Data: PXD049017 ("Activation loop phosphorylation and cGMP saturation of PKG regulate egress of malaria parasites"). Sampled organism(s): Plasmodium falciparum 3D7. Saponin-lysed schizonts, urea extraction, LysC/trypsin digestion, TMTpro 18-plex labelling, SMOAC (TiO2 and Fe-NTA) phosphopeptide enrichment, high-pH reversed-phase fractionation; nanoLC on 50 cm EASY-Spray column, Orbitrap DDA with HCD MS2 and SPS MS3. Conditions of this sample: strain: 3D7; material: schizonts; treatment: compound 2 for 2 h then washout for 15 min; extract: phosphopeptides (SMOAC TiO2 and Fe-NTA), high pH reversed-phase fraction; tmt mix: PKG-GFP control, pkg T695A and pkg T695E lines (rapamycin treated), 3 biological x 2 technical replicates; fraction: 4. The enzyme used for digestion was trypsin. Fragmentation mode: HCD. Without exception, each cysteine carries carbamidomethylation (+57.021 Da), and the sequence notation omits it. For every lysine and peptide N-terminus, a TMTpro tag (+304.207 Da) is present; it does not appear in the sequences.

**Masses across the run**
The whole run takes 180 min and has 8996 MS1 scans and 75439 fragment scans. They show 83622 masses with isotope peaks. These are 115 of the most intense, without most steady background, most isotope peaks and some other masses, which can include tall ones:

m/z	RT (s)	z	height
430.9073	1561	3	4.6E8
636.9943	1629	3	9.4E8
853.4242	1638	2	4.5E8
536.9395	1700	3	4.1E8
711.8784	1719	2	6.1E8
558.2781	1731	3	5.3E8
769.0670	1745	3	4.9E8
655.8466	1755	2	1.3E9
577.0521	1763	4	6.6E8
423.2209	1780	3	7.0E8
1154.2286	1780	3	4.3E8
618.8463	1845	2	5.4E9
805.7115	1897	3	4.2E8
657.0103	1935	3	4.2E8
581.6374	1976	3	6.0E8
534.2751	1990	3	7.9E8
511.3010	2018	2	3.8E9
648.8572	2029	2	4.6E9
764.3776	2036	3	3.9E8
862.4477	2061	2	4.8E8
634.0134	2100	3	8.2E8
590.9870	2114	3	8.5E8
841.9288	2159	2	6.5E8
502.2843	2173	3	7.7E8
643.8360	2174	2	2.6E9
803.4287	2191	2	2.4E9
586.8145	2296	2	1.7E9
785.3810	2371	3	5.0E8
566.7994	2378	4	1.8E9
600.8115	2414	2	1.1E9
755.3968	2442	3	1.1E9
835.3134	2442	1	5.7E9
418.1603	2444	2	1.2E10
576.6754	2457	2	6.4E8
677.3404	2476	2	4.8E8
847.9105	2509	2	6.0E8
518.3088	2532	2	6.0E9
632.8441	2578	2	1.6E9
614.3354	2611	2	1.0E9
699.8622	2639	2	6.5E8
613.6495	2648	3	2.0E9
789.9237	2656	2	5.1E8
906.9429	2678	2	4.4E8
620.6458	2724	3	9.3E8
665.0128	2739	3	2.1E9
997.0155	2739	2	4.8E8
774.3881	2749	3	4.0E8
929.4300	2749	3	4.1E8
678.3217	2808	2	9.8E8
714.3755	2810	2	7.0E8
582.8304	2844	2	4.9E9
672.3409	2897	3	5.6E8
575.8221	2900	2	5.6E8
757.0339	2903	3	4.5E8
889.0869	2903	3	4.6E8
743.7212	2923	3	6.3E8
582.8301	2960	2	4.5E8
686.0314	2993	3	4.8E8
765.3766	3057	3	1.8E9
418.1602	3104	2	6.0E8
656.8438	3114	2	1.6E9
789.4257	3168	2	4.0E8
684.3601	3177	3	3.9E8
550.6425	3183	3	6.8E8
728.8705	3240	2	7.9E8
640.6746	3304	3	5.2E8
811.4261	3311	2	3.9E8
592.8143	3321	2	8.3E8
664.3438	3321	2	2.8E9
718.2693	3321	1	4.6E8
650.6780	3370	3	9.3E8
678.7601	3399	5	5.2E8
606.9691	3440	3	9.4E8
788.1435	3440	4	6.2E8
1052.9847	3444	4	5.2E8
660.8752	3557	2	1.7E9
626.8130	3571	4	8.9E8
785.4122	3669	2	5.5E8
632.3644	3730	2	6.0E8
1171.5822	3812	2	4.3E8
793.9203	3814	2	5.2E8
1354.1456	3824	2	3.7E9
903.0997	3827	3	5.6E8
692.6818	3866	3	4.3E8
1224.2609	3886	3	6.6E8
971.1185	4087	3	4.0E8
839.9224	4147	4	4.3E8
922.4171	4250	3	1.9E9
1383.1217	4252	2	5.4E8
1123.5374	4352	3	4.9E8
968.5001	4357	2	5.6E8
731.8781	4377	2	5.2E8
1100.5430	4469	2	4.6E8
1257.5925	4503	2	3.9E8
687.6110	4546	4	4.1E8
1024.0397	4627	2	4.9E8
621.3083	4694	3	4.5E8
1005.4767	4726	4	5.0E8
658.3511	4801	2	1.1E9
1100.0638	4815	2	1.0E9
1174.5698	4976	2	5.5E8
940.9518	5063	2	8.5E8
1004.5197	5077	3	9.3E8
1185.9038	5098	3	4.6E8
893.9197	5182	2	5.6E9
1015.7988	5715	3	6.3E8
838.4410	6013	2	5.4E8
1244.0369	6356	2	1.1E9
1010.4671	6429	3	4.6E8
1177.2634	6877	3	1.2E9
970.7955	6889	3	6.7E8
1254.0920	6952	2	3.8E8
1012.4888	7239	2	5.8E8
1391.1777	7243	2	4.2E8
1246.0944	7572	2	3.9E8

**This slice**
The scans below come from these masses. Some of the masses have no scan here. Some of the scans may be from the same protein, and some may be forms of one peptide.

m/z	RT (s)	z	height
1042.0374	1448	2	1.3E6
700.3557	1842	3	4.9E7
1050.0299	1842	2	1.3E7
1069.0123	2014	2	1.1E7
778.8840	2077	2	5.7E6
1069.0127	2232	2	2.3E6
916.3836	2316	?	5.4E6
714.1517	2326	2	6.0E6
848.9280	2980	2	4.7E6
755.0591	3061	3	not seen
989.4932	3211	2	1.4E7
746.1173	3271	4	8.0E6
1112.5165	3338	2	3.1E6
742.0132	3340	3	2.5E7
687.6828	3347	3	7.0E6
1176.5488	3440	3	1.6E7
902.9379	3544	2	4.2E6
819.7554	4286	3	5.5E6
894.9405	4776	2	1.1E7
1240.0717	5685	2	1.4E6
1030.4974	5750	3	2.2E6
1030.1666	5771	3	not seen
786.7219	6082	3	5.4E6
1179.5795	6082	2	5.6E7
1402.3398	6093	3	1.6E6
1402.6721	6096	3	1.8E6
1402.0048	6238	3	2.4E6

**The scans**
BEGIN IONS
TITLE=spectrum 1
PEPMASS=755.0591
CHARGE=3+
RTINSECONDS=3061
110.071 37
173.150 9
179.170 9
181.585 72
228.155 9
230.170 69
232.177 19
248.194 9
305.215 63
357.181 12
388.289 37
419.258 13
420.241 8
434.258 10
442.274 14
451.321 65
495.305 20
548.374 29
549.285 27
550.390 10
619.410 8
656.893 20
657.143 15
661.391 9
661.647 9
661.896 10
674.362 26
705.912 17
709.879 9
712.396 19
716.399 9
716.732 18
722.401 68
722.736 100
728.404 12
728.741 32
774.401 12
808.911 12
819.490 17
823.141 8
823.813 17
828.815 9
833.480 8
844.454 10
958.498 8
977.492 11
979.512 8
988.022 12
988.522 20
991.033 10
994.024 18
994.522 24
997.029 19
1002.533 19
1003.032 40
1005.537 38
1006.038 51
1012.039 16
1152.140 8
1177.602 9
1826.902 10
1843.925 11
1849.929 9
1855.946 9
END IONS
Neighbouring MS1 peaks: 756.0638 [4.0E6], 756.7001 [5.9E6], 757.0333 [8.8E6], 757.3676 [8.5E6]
What each peak is: [(305.215, "whole tag"), (434.258, "b1+"), (451.321, "y1+"), (548.374, "y2+"), (549.285, "b2+"), (722.401, "parent-H3PO4+++"), (722.736, "parent-H3PO4+++ 13C"), (977.492, "b6+"), (1177.602, "b8+")]
Likeliest peptide: EDISNNLSSRNT(ph)PK
Posterior probability: 0.35
Other candidates: EDISNNLSS(ph)RNTPK (0.15)
These differ only in where the modification sits.

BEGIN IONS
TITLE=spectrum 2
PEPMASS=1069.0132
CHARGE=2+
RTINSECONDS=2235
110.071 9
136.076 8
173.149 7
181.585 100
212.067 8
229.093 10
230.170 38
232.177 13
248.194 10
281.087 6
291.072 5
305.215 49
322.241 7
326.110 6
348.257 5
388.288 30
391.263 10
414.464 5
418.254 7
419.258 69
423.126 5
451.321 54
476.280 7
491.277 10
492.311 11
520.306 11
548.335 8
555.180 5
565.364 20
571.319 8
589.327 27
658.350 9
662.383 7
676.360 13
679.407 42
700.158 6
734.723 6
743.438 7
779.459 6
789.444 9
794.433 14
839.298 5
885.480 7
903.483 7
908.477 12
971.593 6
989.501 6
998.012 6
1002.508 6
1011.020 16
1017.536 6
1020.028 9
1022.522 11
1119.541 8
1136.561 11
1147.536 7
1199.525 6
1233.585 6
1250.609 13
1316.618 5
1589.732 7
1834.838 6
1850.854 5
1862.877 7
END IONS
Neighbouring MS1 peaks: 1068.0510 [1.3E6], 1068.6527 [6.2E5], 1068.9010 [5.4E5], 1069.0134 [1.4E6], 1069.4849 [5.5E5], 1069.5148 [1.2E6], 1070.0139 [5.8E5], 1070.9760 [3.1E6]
What each peak is: [(229.093, "internal-NN"), (305.215, "whole tag"), (391.263, "a1+"), (419.258, "b1+"), (451.321, "y1+"), (492.311, "a2+"), (520.306, "b2+"), (548.335, "y2-NH3+"), (565.364, "y2+"), (589.327, "b3-H3PO4+"), (662.383, "y3-NH3+"), (676.360, "b4-H3PO4+"), (679.407, "y3+"), (789.444, "b5-H3PO4+"), (794.433, "y4+"), (903.483, "b6-H3PO4+"), (908.477, "y5+"), (1017.536, "b7-H3PO4+"), (1020.028, "parent-H3PO4++"), (1022.522, "y6+"), (1119.541, "y7-NH3+"), (1136.561, "y7+"), (1233.585, "y8-NH3+"), (1250.609, "y8+")]
Likeliest peptide: NTS(ph)SLNNNNDNNK
Posterior probability: 0.65
Other candidates: NTSS(ph)LNNNNDNNK (0.35)
These differ only in where the modification sits.

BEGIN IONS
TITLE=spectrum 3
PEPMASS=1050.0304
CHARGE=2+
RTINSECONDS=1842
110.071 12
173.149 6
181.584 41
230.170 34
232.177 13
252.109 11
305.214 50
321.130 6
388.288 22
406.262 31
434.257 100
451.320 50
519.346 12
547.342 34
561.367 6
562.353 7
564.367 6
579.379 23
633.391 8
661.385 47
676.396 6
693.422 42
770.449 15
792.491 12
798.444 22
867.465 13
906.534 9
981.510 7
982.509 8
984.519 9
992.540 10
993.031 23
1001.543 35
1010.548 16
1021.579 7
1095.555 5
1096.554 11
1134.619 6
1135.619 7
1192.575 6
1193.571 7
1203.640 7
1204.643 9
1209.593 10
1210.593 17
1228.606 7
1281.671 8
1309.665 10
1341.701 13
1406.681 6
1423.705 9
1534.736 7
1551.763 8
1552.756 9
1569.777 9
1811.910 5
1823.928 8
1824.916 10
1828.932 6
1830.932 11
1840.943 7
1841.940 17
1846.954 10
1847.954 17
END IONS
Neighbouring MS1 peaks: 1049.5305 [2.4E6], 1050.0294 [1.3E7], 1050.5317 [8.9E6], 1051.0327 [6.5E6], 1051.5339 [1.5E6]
What each peak is: [(110.071, "imm(H)"), (252.109, "internal-NH"), (305.214, "whole tag"), (406.262, "a1+"), (434.257, "b1+"), (451.320, "y1+"), (519.346, "a2+"), (547.342, "b2+"), (561.367, "y2-H2O+"), (562.353, "y2-NH3+"), (579.379, "y2+"), (633.391, "a3+"), (661.385, "b3+"), (676.396, "y3-NH3+"), (693.422, "y3+"), (770.449, "a4+"), (792.491, "y4+"), (798.444, "b4+"), (867.465, "b5-H3PO4+"), (906.534, "y5+"), (981.510, "b6-H3PO4+"), (982.509, "b6-H3PO4+ 13C"), (1095.555, "b7-H3PO4+"), (1134.619, "y7+"), (1135.619, "y7+ 13C"), (1203.640, "y8-H3PO4+"), (1204.643, "y8-H3PO4+ 13C"), (1209.593, "b8-H3PO4+")]
Likeliest peptide: EINHS(ph)NNNVNQK
Posterior probability: 0.99

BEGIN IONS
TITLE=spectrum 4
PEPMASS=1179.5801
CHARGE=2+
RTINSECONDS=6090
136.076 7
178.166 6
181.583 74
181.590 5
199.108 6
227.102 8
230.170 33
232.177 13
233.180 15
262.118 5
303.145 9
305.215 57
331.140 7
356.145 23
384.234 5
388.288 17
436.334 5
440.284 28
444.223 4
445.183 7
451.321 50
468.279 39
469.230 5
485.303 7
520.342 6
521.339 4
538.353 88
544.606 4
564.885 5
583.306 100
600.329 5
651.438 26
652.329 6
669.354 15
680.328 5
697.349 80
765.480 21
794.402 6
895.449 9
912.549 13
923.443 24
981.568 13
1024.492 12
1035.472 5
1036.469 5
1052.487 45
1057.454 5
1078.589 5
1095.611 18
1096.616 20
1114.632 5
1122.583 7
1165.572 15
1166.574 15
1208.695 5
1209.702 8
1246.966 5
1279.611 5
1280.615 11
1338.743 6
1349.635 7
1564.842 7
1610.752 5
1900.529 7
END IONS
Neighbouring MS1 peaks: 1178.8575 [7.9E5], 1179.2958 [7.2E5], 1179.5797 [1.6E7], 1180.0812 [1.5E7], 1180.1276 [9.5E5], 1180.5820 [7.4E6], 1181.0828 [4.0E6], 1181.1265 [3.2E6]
What each peak is: [(136.076, "imm(Y)"), (199.108, "internal-PE-CO"), (227.102, "internal-PE"), (262.118, "internal-FN"), (305.215, "whole tag"), (356.145, "internal-PEE"), (440.284, "a1+"), (451.321, "y1+"), (468.279, "b1+"), (469.230, "internal-PEEI"), (520.342, "y2-H2O+"), (538.353, "y2+"), (583.306, "b2+"), (651.438, "y3+"), (669.354, "a3+"), (680.328, "b3-NH3+"), (697.349, "b3+"), (765.480, "y4+"), (794.402, "b4+"), (895.449, "a5+"), (912.549, "y5+"), (923.443, "b5+"), (981.568, "y6-H3PO4+"), (1024.492, "a6+"), (1052.487, "b6+"), (1095.611, "y7-H3PO4+"), (1096.616, "y7-H3PO4+ 13C"), (1165.572, "b7+"), (1166.574, "b7+ 13C"), (1208.695, "y8-H3PO4+"), (1279.611, "b8+")]
Likeliest peptide: YDNPEEINS(ph)FNISK
Posterior probability: 0.99

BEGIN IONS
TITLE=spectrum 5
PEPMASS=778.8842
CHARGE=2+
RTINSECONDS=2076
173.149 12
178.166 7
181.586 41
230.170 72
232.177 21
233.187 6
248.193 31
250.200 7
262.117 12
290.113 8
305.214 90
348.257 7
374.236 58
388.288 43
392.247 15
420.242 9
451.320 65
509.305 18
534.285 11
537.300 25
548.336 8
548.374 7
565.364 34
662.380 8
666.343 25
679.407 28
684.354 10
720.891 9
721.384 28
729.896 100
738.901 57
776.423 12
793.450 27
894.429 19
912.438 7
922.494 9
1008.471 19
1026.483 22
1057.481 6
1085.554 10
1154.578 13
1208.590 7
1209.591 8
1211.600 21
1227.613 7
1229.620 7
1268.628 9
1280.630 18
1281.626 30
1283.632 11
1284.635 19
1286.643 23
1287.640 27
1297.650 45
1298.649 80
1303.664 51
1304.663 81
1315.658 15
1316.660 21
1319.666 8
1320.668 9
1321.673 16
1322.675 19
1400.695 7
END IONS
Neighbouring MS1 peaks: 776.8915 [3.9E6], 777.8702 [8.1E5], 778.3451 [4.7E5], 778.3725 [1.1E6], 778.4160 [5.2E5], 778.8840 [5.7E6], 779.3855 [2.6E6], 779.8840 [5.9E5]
What each peak is: [(305.214, "whole tag"), (451.320, "y1+"), (537.300, "b2-H3PO4+"), (548.336, "y2-NH3+"), (565.364, "y2+"), (662.380, "y3-NH3+"), (666.343, "b3-H3PO4+"), (679.407, "y3+"), (729.896, "parent-H3PO4++"), (776.423, "y4-NH3+"), (793.450, "y4+"), (894.429, "b5-H3PO4+"), (922.494, "y5+"), (1008.471, "b6-H3PO4+"), (1085.554, "y6+")]
Likeliest peptide: S(ph)YENNNK
Posterior probability: 0.99

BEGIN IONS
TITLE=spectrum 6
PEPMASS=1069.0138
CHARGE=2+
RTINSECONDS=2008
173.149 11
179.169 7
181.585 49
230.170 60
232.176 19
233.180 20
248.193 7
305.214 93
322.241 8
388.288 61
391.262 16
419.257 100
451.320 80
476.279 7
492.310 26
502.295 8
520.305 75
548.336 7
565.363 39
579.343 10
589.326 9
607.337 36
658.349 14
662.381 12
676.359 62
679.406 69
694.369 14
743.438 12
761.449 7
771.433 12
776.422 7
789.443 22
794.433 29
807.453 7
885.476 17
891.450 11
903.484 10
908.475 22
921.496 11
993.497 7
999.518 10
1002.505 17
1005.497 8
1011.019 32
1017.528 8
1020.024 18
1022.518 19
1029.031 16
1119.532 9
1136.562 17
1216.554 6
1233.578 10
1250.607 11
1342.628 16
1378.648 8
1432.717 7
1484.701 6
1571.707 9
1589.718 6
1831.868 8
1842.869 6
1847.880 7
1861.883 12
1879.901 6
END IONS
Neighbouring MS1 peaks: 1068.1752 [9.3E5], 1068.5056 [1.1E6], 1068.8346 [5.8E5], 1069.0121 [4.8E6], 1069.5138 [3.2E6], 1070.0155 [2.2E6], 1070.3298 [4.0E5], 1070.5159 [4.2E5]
What each peak is: [(305.214, "whole tag"), (391.262, "a1+"), (419.257, "b1+"), (451.320, "y1+"), (492.310, "a2+"), (502.295, "b2-H2O+"), (520.305, "b2+"), (548.336, "y2-NH3+"), (565.363, "y2+"), (579.343, "a3+"), (589.326, "b3-H2O+"), (607.337, "b3+"), (662.381, "y3-NH3+"), (676.359, "b4-H3PO4+"), (679.406, "y3+"), (776.422, "y4-H2O+"), (789.443, "b5-H3PO4+"), (794.433, "y4+"), (891.450, "y5-NH3+"), (903.484, "b6-H3PO4+"), (908.475, "y5+"), (1005.497, "y6-NH3+"), (1017.528, "b7-H3PO4+"), (1020.024, "parent-H3PO4++"), (1022.518, "y6+"), (1119.532, "y7-NH3+"), (1136.562, "y7+"), (1233.578, "y8-NH3+"), (1250.607, "y8+"), (1432.717, "y10-H3PO4+")]
Likeliest peptide: NTSS(ph)LNNNNDNNK
Posterior probability: 0.98

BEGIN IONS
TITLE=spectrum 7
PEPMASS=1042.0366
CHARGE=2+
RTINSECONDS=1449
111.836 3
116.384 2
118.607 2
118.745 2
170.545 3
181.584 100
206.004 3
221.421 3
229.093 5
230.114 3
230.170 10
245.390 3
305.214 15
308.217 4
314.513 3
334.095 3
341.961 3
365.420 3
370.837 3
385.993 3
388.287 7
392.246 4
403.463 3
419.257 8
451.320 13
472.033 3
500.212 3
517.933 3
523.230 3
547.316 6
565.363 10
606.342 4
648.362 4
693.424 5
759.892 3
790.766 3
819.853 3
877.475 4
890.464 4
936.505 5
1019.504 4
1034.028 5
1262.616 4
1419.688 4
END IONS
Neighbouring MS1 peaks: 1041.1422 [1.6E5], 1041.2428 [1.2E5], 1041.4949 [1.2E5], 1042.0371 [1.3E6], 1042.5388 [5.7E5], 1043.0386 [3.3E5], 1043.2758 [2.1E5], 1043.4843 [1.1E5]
What each peak is: [(305.214, "whole tag"), (419.257, "b1+"), (451.320, "y1+"), (500.212, "internal-QNEQ"), (547.316, "b2+"), (565.363, "y2+"), (648.362, "b3+"), (693.424, "y3+"), (890.464, "b5+"), (936.505, "y5+"), (1019.504, "b6+")]
Likeliest peptide: NQTQNEQNEQNK
Posterior probability: 0.99

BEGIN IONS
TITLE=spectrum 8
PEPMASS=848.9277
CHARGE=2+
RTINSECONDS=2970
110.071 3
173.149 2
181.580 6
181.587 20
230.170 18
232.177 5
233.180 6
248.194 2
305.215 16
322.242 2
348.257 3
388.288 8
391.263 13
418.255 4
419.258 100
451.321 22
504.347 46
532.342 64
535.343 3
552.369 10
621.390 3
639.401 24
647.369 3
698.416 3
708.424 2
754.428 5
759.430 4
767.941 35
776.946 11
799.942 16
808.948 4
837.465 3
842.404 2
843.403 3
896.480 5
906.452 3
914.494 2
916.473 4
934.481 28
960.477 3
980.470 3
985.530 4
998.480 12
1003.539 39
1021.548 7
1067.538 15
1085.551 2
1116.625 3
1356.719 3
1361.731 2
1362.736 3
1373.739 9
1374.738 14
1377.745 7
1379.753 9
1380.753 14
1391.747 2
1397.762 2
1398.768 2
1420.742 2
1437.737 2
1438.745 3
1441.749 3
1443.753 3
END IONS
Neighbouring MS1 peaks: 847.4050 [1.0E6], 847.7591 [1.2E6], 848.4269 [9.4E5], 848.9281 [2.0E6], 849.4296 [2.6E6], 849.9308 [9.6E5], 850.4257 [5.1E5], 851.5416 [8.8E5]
What each peak is: [(305.215, "whole tag"), (391.263, "a1+"), (419.258, "b1+"), (451.321, "y1+"), (504.347, "a2+"), (532.342, "b2+"), (535.343, "y2-NH3+"), (552.369, "y2+"), (621.390, "y3-H2O+"), (639.401, "y3+"), (698.416, "b4-H3PO4+"), (754.428, "y4+"), (799.942, "parent-H3PO4++"), (837.465, "y5-CH4SO+"), (960.477, "b6-H3PO4+"), (1067.538, "y7-H3PO4+")]
Likeliest peptide: NIPS(ph)M(ox)DSTK
Posterior probability: 0.99

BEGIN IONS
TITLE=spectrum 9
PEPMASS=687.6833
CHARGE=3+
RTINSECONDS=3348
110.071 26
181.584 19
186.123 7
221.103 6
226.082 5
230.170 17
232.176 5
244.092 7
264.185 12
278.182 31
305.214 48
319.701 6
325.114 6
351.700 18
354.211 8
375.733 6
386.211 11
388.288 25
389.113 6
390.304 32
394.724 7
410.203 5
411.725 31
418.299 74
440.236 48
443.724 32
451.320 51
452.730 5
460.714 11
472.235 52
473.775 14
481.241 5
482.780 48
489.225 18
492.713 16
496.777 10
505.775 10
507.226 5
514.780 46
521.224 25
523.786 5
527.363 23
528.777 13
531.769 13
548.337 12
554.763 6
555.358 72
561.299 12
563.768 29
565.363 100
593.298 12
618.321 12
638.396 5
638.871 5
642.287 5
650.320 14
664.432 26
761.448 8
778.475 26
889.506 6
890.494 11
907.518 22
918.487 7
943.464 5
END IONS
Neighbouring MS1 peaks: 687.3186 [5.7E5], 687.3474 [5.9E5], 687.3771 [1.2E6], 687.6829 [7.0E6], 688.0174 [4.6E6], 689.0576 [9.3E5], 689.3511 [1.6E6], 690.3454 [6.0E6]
What each peak is: [(110.071, "imm(H)"), (226.082, "internal-EN-H2O"), (244.092, "internal-EN"), (278.182, "b2++"), (305.214, "whole tag"), (351.700, "b3++"), (386.211, "b4-H3PO4++"), (390.304, "a1+"), (418.299, "b1+"), (443.724, "b5-H3PO4++"), (451.320, "y1+"), (472.235, "b6-H3PO4++"), (492.713, "b5++"), (521.224, "b6++"), (527.363, "a2+"), (528.777, "b7-H3PO4++"), (548.337, "y2-NH3+"), (555.358, "b2+"), (565.363, "y2+"), (593.298, "b8-H3PO4++"), (638.396, "b3-CH4SO+"), (642.287, "b8++"), (650.320, "b9-H3PO4++"), (664.432, "y3+"), (761.448, "y4-NH3+"), (778.475, "y4+"), (889.506, "y5-H2O+"), (890.494, "y5-NH3+"), (907.518, "y5+"), (943.464, "b6-H3PO4+")]
Likeliest peptide: IHM(ox)S(ph)N(deam)GIENVNK
Posterior probability: 0.90

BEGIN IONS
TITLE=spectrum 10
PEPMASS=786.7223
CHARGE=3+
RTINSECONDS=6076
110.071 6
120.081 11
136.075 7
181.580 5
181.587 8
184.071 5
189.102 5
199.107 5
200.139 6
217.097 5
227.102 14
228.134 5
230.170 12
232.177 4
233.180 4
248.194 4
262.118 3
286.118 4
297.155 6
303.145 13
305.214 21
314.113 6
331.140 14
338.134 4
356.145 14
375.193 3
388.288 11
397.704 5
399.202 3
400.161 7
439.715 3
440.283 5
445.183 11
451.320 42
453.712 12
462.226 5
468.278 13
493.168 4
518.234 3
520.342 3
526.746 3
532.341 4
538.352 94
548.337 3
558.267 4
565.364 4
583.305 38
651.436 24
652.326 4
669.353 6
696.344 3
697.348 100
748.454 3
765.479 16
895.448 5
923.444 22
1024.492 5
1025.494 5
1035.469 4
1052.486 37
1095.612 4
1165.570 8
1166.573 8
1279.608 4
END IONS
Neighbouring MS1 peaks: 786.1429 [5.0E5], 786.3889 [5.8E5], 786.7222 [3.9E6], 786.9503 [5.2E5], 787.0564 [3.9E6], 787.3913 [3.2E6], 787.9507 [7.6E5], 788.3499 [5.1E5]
The same neutral mass as scan 4, in a different charge state and at about the same time. The peaks in common include that scan's b5+, b6+, b7+, b8+, y1+, y2+, y3+ and y4+.
What each peak is: [(120.081, "imm(F)"), (136.075, "imm(Y)"), (199.107, "internal-PE-CO"), (200.139, "internal-IN-CO"), (227.102, "internal-PE"), (228.134, "internal-IN"), (262.118, "internal-FN"), (305.214, "whole tag"), (338.134, "internal-PEE-H2O"), (356.145, "internal-PEE"), (440.283, "a1+"), (451.320, "y1+"), (468.278, "b1+"), (520.342, "y2-H2O+"), (538.352, "y2+"), (583.305, "b2+"), (651.436, "y3+"), (669.353, "a3+"), (697.348, "b3+"), (748.454, "y4-NH3+"), (765.479, "y4+"), (895.448, "a5+"), (923.444, "b5+"), (1024.492, "a6+"), (1025.494, "a6+ 13C"), (1035.469, "b6-NH3+"), (1052.486, "b6+"), (1095.612, "y7-H3PO4+"), (1165.570, "b7+"), (1166.573, "b7+ 13C"), (1279.608, "b8+")]
Likeliest peptide: YDNPEEINS(ph)FNISK
Posterior probability: 0.99

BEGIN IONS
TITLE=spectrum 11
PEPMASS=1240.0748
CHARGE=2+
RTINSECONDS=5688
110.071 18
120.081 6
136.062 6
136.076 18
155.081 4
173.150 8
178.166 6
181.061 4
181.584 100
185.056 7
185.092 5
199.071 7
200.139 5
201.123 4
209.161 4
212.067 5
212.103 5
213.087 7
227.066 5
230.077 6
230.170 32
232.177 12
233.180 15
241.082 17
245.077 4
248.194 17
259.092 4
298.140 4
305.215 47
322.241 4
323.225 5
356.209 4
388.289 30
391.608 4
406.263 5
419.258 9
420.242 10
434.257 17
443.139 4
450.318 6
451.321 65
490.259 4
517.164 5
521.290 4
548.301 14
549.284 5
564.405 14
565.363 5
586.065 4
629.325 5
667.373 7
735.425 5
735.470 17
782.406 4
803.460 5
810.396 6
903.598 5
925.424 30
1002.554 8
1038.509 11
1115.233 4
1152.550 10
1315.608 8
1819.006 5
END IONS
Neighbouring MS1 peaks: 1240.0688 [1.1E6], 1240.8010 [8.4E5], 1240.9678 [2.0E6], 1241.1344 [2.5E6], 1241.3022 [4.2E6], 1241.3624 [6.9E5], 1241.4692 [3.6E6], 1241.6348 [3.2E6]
What each peak is: [(120.081, "imm(F)"), (136.076, "imm(Y)"), (305.215, "whole tag"), (406.263, "a1+"), (434.257, "b1+"), (451.321, "y1+"), (548.301, "b2+"), (564.405, "y2+"), (667.373, "a3+"), (735.470, "y4+"), (782.406, "a4+"), (810.396, "b4+"), (925.424, "b5+"), (1038.509, "b6+"), (1152.550, "b7+"), (1315.608, "b8+")]
Likeliest peptide: ENFDDINYM(ox)S(ph)N(deam)GNLK
Posterior probability: 0.65
Other candidates: ENFDDINYM(ox)S(ph)NGNLK isolated at M+1 (0.20)
The 1 Da shift has two readings: isotope or deamidation.

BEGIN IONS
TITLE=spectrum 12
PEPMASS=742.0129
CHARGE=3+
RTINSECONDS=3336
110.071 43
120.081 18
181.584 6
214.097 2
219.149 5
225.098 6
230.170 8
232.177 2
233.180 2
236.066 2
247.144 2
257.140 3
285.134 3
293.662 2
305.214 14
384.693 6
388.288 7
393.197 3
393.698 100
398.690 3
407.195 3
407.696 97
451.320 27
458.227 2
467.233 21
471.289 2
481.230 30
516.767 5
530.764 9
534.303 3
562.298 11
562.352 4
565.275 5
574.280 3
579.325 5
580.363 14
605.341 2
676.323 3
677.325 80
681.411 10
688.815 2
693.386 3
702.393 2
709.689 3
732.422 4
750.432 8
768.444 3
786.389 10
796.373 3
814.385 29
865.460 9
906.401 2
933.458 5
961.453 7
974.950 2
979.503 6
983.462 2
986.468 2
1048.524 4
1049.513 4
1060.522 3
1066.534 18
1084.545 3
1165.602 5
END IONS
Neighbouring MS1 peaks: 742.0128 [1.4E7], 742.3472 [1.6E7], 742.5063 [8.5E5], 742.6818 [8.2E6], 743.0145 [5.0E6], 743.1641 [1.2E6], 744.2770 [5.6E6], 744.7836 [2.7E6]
What each peak is: [(110.071, "imm(H)"), (120.081, "imm(F)"), (219.149, "internal-FV-CO"), (247.144, "internal-FV"), (257.140, "internal-HF-CO"), (285.134, "internal-HF"), (305.214, "whole tag"), (398.690, "b4-H2O++"), (407.696, "b4++"), (451.320, "y1+"), (481.230, "b5++"), (530.764, "b6++"), (534.303, "a2+"), (562.298, "b2+"), (562.352, "y2-H2O+"), (565.275, "b7-H2O++"), (574.280, "b7++"), (580.363, "y2+"), (677.325, "b3+"), (681.411, "y3+"), (688.815, "b9++"), (750.432, "y4-H3PO4+"), (786.389, "a4+"), (796.373, "b4-H2O+"), (814.385, "b4+"), (865.460, "y5-H3PO4+"), (933.458, "a5+"), (961.453, "b5+"), (979.503, "y6-H3PO4+"), (1060.522, "b6+"), (1066.534, "y7-H3PO4+"), (1165.602, "y8-H3PO4+")]
Likeliest peptide: PCDHFVSNDS(ph)TEK
Posterior probability: 0.90

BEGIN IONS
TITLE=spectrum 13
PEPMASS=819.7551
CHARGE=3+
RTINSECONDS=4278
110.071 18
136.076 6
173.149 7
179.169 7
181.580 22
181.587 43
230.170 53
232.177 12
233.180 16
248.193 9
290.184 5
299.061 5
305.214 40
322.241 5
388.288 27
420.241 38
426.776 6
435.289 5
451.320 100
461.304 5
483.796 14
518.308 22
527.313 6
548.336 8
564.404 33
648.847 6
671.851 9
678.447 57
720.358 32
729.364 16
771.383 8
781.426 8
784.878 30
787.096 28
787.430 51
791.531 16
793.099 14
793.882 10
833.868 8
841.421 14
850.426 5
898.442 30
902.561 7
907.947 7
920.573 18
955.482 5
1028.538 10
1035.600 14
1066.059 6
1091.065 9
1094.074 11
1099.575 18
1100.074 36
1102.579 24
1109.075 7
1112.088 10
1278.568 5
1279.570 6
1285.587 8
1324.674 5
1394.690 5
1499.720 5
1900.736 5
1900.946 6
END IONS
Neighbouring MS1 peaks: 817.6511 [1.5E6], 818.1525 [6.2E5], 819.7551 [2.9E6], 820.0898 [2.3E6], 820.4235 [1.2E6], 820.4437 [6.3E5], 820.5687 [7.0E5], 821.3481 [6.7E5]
What each peak is: [(305.214, "whole tag"), (420.241, "b1+"), (426.776, "b2++"), (451.320, "y1+"), (483.796, "b3++"), (518.308, "y6++"), (564.404, "y2+"), (678.447, "y3+"), (720.358, "b7-H3PO4++"), (784.878, "b8-H3PO4++"), (787.096, "parent-H3PO4+++"), (787.430, "parent-H3PO4+++ 13C"), (791.531, "y4+"), (833.868, "b8++"), (841.421, "b9-H3PO4++"), (898.442, "b10-H3PO4++"), (902.561, "y5-H2O+"), (920.573, "y5+"), (1035.600, "y6+"), (1324.674, "y8+")]
Likeliest peptide: DKNS(ph)CEDEINIK
Posterior probability: 0.99

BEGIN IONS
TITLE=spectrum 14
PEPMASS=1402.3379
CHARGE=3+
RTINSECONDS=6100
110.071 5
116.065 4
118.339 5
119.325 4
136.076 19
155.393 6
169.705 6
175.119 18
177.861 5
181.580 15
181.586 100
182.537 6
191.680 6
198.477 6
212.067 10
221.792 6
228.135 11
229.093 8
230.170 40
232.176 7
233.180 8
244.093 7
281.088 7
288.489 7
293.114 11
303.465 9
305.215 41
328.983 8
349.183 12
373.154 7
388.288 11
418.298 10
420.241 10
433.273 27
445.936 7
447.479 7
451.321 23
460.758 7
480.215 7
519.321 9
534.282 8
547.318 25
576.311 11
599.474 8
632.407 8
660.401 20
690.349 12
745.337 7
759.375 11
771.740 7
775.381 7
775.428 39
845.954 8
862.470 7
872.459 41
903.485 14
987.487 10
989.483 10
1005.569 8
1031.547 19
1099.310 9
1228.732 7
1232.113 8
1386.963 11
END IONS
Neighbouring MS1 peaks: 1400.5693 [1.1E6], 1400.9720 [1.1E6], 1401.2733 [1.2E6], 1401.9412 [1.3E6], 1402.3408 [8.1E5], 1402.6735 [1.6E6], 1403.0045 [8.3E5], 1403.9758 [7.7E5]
What each peak is: [(136.076, "imm(Y)"), (175.119, "y1+"), (305.215, "whole tag"), (349.183, "y3+"), (433.273, "b1+"), (519.321, "a2+"), (547.318, "b2+"), (576.311, "y5+"), (632.407, "a3+"), (660.401, "b3+"), (690.349, "y6+"), (759.375, "y7-H3PO4+"), (775.428, "b4+"), (872.459, "y8-H3PO4+"), (903.485, "b5+"), (987.487, "y9-H3PO4+"), (1031.547, "b6+")]
Likeliest peptide: QNIDQQYEINNSYDVISNDKEDIS(ph)NNLSSR isolated at M+1
Posterior probability: 0.90

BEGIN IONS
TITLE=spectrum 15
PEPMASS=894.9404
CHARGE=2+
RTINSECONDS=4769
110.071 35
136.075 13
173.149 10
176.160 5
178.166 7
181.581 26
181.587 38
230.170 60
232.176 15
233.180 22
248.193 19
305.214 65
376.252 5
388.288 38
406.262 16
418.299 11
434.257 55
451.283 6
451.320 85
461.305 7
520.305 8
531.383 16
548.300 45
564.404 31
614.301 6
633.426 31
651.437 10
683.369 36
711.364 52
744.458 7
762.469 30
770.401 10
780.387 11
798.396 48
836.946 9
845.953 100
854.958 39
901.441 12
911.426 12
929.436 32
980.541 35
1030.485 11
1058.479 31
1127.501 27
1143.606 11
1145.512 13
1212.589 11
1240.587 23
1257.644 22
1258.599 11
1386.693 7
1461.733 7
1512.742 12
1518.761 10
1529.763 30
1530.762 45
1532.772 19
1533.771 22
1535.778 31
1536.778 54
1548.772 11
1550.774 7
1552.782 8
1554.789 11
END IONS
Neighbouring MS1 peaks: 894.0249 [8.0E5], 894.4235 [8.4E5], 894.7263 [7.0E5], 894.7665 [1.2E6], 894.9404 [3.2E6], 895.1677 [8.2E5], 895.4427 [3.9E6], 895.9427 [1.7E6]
What each peak is: [(136.075, "imm(Y)"), (305.214, "whole tag"), (406.262, "a1+"), (434.257, "b1+"), (451.320, "y1+"), (520.305, "a2+"), (548.300, "b2+"), (564.404, "y2+"), (633.426, "y3-H3PO4+"), (683.369, "a3+"), (711.364, "b3+"), (762.469, "y4-H3PO4+"), (770.401, "a4+"), (780.387, "b4-H2O+"), (798.396, "b4+"), (845.953, "parent-H3PO4++"), (901.441, "a5+"), (911.426, "b5-H2O+"), (929.436, "b5+"), (980.541, "y6-H3PO4+"), (1030.485, "a6+"), (1058.479, "b6+"), (1127.501, "b7-H3PO4+"), (1143.606, "y7-H3PO4+"), (1240.587, "b8-H3PO4+"), (1257.644, "y8-H3PO4+")]
Likeliest peptide: ENYSMES(ph)LK
Posterior probability: 0.99

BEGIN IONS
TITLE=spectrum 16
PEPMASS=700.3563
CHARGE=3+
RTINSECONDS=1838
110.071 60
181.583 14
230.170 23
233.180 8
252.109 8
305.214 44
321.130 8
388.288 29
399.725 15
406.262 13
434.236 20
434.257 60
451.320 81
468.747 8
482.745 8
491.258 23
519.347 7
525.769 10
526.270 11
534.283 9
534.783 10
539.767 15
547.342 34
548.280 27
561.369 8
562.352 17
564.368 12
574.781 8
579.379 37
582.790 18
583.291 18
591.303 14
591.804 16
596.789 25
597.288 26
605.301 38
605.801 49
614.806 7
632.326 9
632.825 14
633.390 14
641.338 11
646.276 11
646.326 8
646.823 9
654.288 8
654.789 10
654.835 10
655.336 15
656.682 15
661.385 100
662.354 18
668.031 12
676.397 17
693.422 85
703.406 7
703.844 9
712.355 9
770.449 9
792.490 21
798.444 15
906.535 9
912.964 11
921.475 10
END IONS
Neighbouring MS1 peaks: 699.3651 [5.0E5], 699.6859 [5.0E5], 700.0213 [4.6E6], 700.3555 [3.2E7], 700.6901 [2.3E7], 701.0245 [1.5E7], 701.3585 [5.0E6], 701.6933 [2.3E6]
The same neutral mass as scan 3, at another charge and at about the same time. The peaks in common include scan 3's b2+, b3+, b4+, y1+, y2+, y3+, y4+ and y5+.
What each peak is: [(110.071, "imm(H)"), (252.109, "internal-NH"), (305.214, "whole tag"), (399.725, "b4++"), (406.262, "a1+"), (434.236, "b5-H3PO4++"), (434.257, "b1+"), (451.320, "y1+"), (491.258, "b6-H3PO4++"), (519.347, "a2+"), (547.342, "b2+"), (548.280, "b7-H3PO4++"), (561.369, "y2-H2O+"), (562.352, "y2-NH3+"), (579.379, "y2+"), (605.301, "b8-H3PO4++"), (605.801, "b8-H3PO4++ 13C"), (633.390, "a3+"), (654.288, "b8++"), (654.789, "b8++ 13C"), (654.835, "b9-H3PO4++"), (655.336, "b9-H3PO4++ 13C"), (661.385, "b3+"), (676.397, "y3-NH3+"), (693.422, "y3+"), (770.449, "a4+"), (792.490, "y4+"), (798.444, "b4+"), (906.535, "y5+")]
Likeliest peptide: EINHS(ph)NNNVNQK
Posterior probability: 0.99

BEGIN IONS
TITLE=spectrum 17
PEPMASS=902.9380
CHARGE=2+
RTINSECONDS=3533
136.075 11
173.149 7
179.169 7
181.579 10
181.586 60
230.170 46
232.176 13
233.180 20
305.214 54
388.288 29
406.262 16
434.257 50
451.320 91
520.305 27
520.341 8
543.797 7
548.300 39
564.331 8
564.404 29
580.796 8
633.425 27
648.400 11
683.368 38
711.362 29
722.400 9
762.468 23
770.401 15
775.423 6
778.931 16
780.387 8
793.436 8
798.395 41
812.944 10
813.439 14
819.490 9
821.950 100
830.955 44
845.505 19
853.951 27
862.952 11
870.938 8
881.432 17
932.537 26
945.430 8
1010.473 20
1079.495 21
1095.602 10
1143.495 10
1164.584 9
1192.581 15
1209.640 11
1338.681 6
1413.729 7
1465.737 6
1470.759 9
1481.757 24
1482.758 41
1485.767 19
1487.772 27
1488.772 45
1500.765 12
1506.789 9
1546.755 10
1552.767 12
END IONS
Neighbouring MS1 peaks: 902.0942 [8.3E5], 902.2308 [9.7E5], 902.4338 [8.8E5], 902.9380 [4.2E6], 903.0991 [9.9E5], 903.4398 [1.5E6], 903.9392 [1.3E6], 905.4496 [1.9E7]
Relative to scan 15, this peptide measures about 16.00 Da heavier. Recurring here: scan 15's b1+, b2+, b3+, b4+, y1+ and y2+. Shifted by that mass: scan 15's b5+ to 945.430.
What each peak is: [(136.075, "imm(Y)"), (305.214, "whole tag"), (406.262, "a1+"), (434.257, "b1+"), (451.320, "y1+"), (520.305, "a2+"), (548.300, "b2+"), (564.404, "y2+"), (633.425, "y3-H3PO4+"), (683.368, "a3+"), (711.362, "b3+"), (762.468, "y4-H3PO4+"), (770.401, "a4+"), (780.387, "b4-H2O+"), (798.395, "b4+"), (853.951, "parent-H3PO4++"), (870.938, "parent-CH4SO++"), (881.432, "b5-CH4SO+"), (945.430, "b5+"), (1010.473, "b6-CH4SO+"), (1143.495, "b7-H3PO4+")]
Likeliest peptide: ENYSM(ox)ES(ph)LK
Posterior probability: 0.99

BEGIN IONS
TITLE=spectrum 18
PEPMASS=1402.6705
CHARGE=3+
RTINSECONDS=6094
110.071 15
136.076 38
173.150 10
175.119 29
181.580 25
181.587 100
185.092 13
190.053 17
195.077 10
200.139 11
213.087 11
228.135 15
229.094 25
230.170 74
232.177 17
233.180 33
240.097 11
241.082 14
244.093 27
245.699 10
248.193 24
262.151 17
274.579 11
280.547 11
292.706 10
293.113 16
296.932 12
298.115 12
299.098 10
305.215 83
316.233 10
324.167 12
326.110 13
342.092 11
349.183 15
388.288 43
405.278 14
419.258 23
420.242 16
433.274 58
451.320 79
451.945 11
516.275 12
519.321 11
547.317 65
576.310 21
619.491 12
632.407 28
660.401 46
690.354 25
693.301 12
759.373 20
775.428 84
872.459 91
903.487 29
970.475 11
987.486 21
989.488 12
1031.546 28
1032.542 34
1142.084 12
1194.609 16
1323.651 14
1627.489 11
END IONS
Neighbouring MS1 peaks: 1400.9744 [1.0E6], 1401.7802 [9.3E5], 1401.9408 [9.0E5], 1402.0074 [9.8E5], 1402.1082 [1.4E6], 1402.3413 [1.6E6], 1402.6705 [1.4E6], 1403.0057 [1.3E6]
What each peak is: [(136.076, "imm(Y)"), (175.119, "y1+"), (200.139, "internal-NI-CO"), (228.135, "internal-NI"), (229.094, "internal-NN"), (244.093, "internal-DQ"), (262.151, "y2+"), (293.113, "internal-YE"), (305.215, "whole tag"), (349.183, "y3+"), (405.278, "a1+"), (433.274, "b1+"), (519.321, "a2+"), (547.317, "b2+"), (576.310, "y5+"), (632.407, "a3+"), (660.401, "b3+"), (690.354, "y6+"), (759.373, "y7-H3PO4+"), (775.428, "b4+"), (872.459, "y8-H3PO4+"), (903.487, "b5+"), (987.486, "y9-H3PO4+"), (1031.546, "b6+"), (1032.542, "b6+ 13C"), (1194.609, "b7+"), (1323.651, "b8+")]
Likeliest peptide: QNIDQQYEINNSYDVISNDKEDIS(ph)NNLSSR isolated at M+2
Posterior probability: 0.99

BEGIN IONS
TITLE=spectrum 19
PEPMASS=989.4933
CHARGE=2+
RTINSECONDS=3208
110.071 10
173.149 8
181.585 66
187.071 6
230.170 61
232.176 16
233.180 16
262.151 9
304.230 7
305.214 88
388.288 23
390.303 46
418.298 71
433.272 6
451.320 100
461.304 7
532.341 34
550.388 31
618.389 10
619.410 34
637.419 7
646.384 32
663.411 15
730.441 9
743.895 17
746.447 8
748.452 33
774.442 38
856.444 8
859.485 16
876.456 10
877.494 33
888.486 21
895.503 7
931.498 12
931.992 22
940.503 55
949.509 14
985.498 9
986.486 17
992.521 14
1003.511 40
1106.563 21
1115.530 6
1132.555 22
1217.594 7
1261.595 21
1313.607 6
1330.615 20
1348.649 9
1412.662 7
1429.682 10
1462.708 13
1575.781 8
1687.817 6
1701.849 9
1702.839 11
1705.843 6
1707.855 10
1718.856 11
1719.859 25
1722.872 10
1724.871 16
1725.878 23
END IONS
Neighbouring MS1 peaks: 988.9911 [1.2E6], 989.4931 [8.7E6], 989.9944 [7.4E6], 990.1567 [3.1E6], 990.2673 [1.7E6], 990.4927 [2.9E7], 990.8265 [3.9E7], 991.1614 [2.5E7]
What each peak is: [(305.214, "whole tag"), (390.303, "a1+"), (418.298, "b1+"), (451.320, "y1+"), (532.341, "b2+"), (550.388, "y2+"), (618.389, "a3+"), (619.410, "y3-H3PO4+"), (646.384, "b3+"), (746.447, "a4+"), (748.452, "y4-H3PO4+"), (774.442, "b4+"), (877.494, "y5-H3PO4+"), (888.486, "b5+"), (940.503, "parent-H3PO4++"), (985.498, "b6-H2O+"), (986.486, "b6-NH3+"), (992.521, "y6-H3PO4+"), (1003.511, "b6+"), (1106.563, "y7-H3PO4+"), (1115.530, "b7-NH3+"), (1132.555, "b7+"), (1261.595, "b8+"), (1330.615, "b9-H3PO4+"), (1429.682, "b10-H3PO4+"), (1462.708, "y10-H3PO4+")]
Likeliest peptide: LNNQNDEES(ph)VK
Posterior probability: 0.99

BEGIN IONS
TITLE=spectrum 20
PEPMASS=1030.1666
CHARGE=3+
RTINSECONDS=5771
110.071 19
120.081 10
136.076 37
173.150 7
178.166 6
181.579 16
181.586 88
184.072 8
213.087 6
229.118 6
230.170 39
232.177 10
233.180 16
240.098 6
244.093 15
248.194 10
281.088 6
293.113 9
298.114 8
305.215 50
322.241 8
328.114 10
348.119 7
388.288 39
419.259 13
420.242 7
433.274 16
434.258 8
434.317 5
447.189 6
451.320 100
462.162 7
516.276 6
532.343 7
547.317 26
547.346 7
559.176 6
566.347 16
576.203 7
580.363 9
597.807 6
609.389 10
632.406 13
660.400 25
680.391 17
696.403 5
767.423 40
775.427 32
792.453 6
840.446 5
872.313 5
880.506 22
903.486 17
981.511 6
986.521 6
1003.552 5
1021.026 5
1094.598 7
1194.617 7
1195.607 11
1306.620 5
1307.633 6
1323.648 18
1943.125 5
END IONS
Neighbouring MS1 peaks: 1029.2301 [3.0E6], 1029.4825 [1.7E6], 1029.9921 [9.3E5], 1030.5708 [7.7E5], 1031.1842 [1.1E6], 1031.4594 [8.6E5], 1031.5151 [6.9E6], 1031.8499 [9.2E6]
What each peak is: [(136.076, "imm(Y)"), (229.118, "internal-ID"), (244.093, "internal-DQ"), (293.113, "internal-YE"), (305.215, "whole tag"), (433.274, "b1+"), (451.320, "y1+"), (547.317, "b2+"), (566.347, "y2+"), (632.406, "a3+"), (660.400, "b3+"), (680.391, "y3+"), (767.423, "y4+"), (775.427, "b4+"), (880.506, "y5+"), (903.486, "b5+"), (1094.598, "y7+"), (1194.617, "b7+"), (1306.620, "b8-NH3+"), (1307.633, "b8-NH3+ 13C"), (1323.648, "b8+")]
Likeliest peptide: QNIDQQYEINNS(ph)YDVISNDK
Posterior probability: 0.60
Other candidates: QNIDQQYEINNSY(ph)DVISNDK (0.40)
These differ only in where the modification sits.

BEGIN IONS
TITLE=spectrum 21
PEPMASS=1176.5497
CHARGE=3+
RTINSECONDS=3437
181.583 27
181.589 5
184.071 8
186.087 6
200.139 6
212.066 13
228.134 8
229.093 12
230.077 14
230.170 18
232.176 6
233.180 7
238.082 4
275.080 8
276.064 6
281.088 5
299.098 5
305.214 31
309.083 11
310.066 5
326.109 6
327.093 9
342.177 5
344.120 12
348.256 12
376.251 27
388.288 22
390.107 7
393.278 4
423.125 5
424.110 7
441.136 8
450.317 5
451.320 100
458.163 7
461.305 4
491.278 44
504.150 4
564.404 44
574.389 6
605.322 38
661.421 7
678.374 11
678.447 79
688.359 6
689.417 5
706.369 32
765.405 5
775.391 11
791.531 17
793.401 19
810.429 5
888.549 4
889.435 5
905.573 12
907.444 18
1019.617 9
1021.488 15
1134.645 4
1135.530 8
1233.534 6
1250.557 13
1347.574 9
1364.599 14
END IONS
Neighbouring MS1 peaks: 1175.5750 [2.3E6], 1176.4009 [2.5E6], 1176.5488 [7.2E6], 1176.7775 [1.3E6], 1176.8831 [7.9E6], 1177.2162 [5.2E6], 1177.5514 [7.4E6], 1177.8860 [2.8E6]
What each peak is: [(186.087, "internal-NA"), (200.139, "internal-NI-CO"), (228.134, "internal-NI"), (229.093, "internal-NN"), (230.077, "internal-DN"), (275.080, "internal-NC"), (276.064, "internal-CD"), (305.214, "whole tag"), (342.177, "internal-NIN"), (344.120, "internal-NND"), (348.256, "a1+"), (376.251, "b1+"), (390.107, "internal-NCD"), (451.320, "y1+"), (458.163, "internal-NNND"), (491.278, "b2+"), (504.150, "internal-NCDN"), (564.404, "y2+"), (605.322, "b3+"), (661.421, "y3-NH3+"), (678.374, "a4+"), (678.447, "y3+"), (688.359, "b4-H2O+"), (706.369, "b4+"), (765.405, "a5+"), (775.391, "b5-H2O+"), (791.531, "y4+"), (793.401, "b5+"), (888.549, "y5-NH3+"), (889.435, "b6-H2O+"), (905.573, "y5+"), (907.444, "b6+"), (1019.617, "y6+"), (1021.488, "b7+"), (1134.645, "y7+"), (1135.530, "b8+"), (1233.534, "b9-NH3+"), (1250.557, "b9+"), (1347.574, "b10-NH3+"), (1364.599, "b10+")]
Likeliest peptide: ADNTSNNNDNINANCDNNNDNNINLK
Posterior probability: 0.99

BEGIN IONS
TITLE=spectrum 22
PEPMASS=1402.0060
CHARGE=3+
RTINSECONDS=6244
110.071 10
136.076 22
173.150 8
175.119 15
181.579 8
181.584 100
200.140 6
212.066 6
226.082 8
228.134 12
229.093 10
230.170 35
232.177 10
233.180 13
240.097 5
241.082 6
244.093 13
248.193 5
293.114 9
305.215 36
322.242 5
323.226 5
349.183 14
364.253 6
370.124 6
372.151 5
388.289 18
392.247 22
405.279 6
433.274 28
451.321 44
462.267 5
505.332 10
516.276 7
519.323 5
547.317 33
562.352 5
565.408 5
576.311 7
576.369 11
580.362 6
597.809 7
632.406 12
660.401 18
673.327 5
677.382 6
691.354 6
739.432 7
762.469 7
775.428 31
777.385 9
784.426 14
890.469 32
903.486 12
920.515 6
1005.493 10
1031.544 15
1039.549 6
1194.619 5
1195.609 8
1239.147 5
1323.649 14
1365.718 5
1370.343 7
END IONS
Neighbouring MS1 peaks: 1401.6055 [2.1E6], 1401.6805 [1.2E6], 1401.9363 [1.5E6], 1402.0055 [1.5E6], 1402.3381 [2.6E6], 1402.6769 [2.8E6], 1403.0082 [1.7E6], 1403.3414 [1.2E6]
What each peak is: [(136.076, "imm(Y)"), (175.119, "y1+"), (305.215, "whole tag"), (349.183, "y3+"), (372.151, "internal-DQQ"), (405.279, "a1+"), (433.274, "b1+"), (462.267, "y4+"), (519.323, "a2+"), (547.317, "b2+"), (576.311, "y5+"), (632.406, "a3+"), (660.401, "b3+"), (673.327, "y6-NH3+"), (677.382, "internal-DKE"), (775.428, "b4+"), (777.385, "y7+"), (890.469, "y8+"), (903.486, "b5+"), (1005.493, "y9+"), (1031.544, "b6+"), (1194.619, "b7+"), (1323.649, "b8+")]
Likeliest peptide: QNIDQQYEINNS(ph)YDVISNDKEDISNNLSSR
Posterior probability: 0.45
Other candidates: QNIDQQYEINNSYDVIS(ph)NDKEDISNNLSSR (0.35); QNIDQQYEINNSY(ph)DVISNDKEDISNNLSSR (0.20)
These differ only in where the modification sits.

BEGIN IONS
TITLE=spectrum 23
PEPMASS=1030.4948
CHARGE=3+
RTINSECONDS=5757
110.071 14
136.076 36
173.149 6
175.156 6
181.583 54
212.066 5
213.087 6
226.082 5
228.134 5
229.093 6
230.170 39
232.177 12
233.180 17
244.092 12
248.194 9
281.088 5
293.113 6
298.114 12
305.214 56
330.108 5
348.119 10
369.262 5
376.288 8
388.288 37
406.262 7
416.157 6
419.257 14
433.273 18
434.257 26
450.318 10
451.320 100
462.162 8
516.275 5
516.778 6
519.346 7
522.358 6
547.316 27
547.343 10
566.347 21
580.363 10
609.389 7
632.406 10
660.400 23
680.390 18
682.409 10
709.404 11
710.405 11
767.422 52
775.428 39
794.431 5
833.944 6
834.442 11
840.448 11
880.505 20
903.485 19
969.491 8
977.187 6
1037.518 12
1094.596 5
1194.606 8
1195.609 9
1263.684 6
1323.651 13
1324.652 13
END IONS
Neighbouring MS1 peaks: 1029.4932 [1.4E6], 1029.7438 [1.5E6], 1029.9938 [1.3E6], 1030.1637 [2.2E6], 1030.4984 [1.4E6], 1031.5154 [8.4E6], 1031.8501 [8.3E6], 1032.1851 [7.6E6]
What each peak is: [(136.076, "imm(Y)"), (228.134, "internal-NI"), (229.093, "internal-NN"), (244.092, "internal-DQ"), (293.113, "internal-YE"), (305.214, "whole tag"), (433.273, "b1+"), (451.320, "y1+"), (547.316, "b2+"), (566.347, "y2+"), (632.406, "a3+"), (660.400, "b3+"), (680.390, "y3+"), (767.422, "y4+"), (775.428, "b4+"), (880.505, "y5+"), (903.485, "b5+"), (1094.596, "y7+"), (1194.606, "b7+"), (1195.609, "b7+ 13C"), (1323.651, "b8+"), (1324.652, "b8+ 13C")]
Likeliest peptide: QNIDQQYEINNS(ph)YDVISNDK isolated at M+1
Posterior probability: 0.40
Other candidates: QNIDQQYEINNSY(ph)DVISNDK isolated at M+1 (0.35); QNIDQQYEIN(deam)NS(ph)YDVISNDK (0.10); QNIDQQYEINN(deam)S(ph)YDVISNDK (0.10)

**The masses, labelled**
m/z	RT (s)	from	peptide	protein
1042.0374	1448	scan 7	NQTQNEQNEQNK	Basal complex transmembrane protein 2 (C0H4K4)
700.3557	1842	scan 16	EINHS(ph)NNNVNQK	Basal complex transmembrane protein 2 (C0H4K4)
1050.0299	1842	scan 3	EINHS(ph)NNNVNQK	Basal complex transmembrane protein 2 (C0H4K4)
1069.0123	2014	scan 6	NTSS(ph)LNNNNDNNK	Basal complex transmembrane protein 2 (C0H4K4)
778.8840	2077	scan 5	S(ph)YENNNK	Basal complex transmembrane protein 2 (C0H4K4)
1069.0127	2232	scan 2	NTS(ph)SLNNNNDNNK (site uncertain)	Basal complex transmembrane protein 2 (C0H4K4)
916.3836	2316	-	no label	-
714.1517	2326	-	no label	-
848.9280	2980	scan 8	NIPS(ph)M(ox)DSTK	Basal complex transmembrane protein 2 (C0H4K4)
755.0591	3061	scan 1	EDISNNLSSRNT(ph)PK (only a guess)	Basal complex transmembrane protein 2 (C0H4K4), if the peptide is right
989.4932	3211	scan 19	LNNQNDEES(ph)VK	Basal complex transmembrane protein 2 (C0H4K4)
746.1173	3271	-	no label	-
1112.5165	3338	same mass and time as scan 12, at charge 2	PCDHFVSNDS(ph)TEK	Basal complex transmembrane protein 2 (C0H4K4)
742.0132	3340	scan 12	PCDHFVSNDS(ph)TEK	Basal complex transmembrane protein 2 (C0H4K4)
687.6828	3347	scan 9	IHM(ox)S(ph)N(deam)GIENVNK	Basal complex transmembrane protein 2 (C0H4K4)
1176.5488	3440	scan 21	ADNTSNNNDNINANCDNNNDNNINLK	Basal complex transmembrane protein 2 (C0H4K4)
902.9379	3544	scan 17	ENYSM(ox)ES(ph)LK	Basal complex transmembrane protein 2 (C0H4K4)
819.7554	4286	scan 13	DKNS(ph)CEDEINIK	Basal complex transmembrane protein 2 (C0H4K4)
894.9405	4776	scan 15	ENYSMES(ph)LK	Basal complex transmembrane protein 2 (C0H4K4)
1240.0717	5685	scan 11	ENFDDINYM(ox)S(ph)N(deam)GNLK (uncertain)	Basal complex transmembrane protein 2 (C0H4K4)
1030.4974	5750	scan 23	QNIDQQYEINNS(ph)YDVISNDK isolated at M+1 (modification uncertain)	Basal complex transmembrane protein 2 (C0H4K4)
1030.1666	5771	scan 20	QNIDQQYEINNS(ph)YDVISNDK (site uncertain)	Basal complex transmembrane protein 2 (C0H4K4)
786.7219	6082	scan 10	YDNPEEINS(ph)FNISK	Basal complex transmembrane protein 2 (C0H4K4)
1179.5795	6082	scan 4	YDNPEEINS(ph)FNISK	Basal complex transmembrane protein 2 (C0H4K4)
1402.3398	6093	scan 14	QNIDQQYEINNSYDVISNDKEDIS(ph)NNLSSR isolated at M+1	Basal complex transmembrane protein 2 (C0H4K4)
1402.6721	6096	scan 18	QNIDQQYEINNSYDVISNDKEDIS(ph)NNLSSR isolated at M+2	Basal complex transmembrane protein 2 (C0H4K4)
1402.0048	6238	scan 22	QNIDQQYEINNS(ph)YDVISNDKEDISNNLSSR (site uncertain)	Basal complex transmembrane protein 2 (C0H4K4)

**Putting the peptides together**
- Scans 2, 3, 4, 5, 6, 7, 8, 9, 10, 11, 12, 13, 14, 15, 16, 17, 18, 19, 20, 21, 22 and 23: 15 peptides of Basal complex transmembrane protein 2 (PF3D7_0704100, C0H4K4). These scans cover residues 659-671, 1021-1033, 1199-1224, 1502-1513, 1629-1658, 1690-1701, 1916-1927, 2333-2344, 2371-2385, 2489-2504, 2582-2590, 2597-2607 and 2611-2624 of its 3559 residues. Scan 1 may belong here too.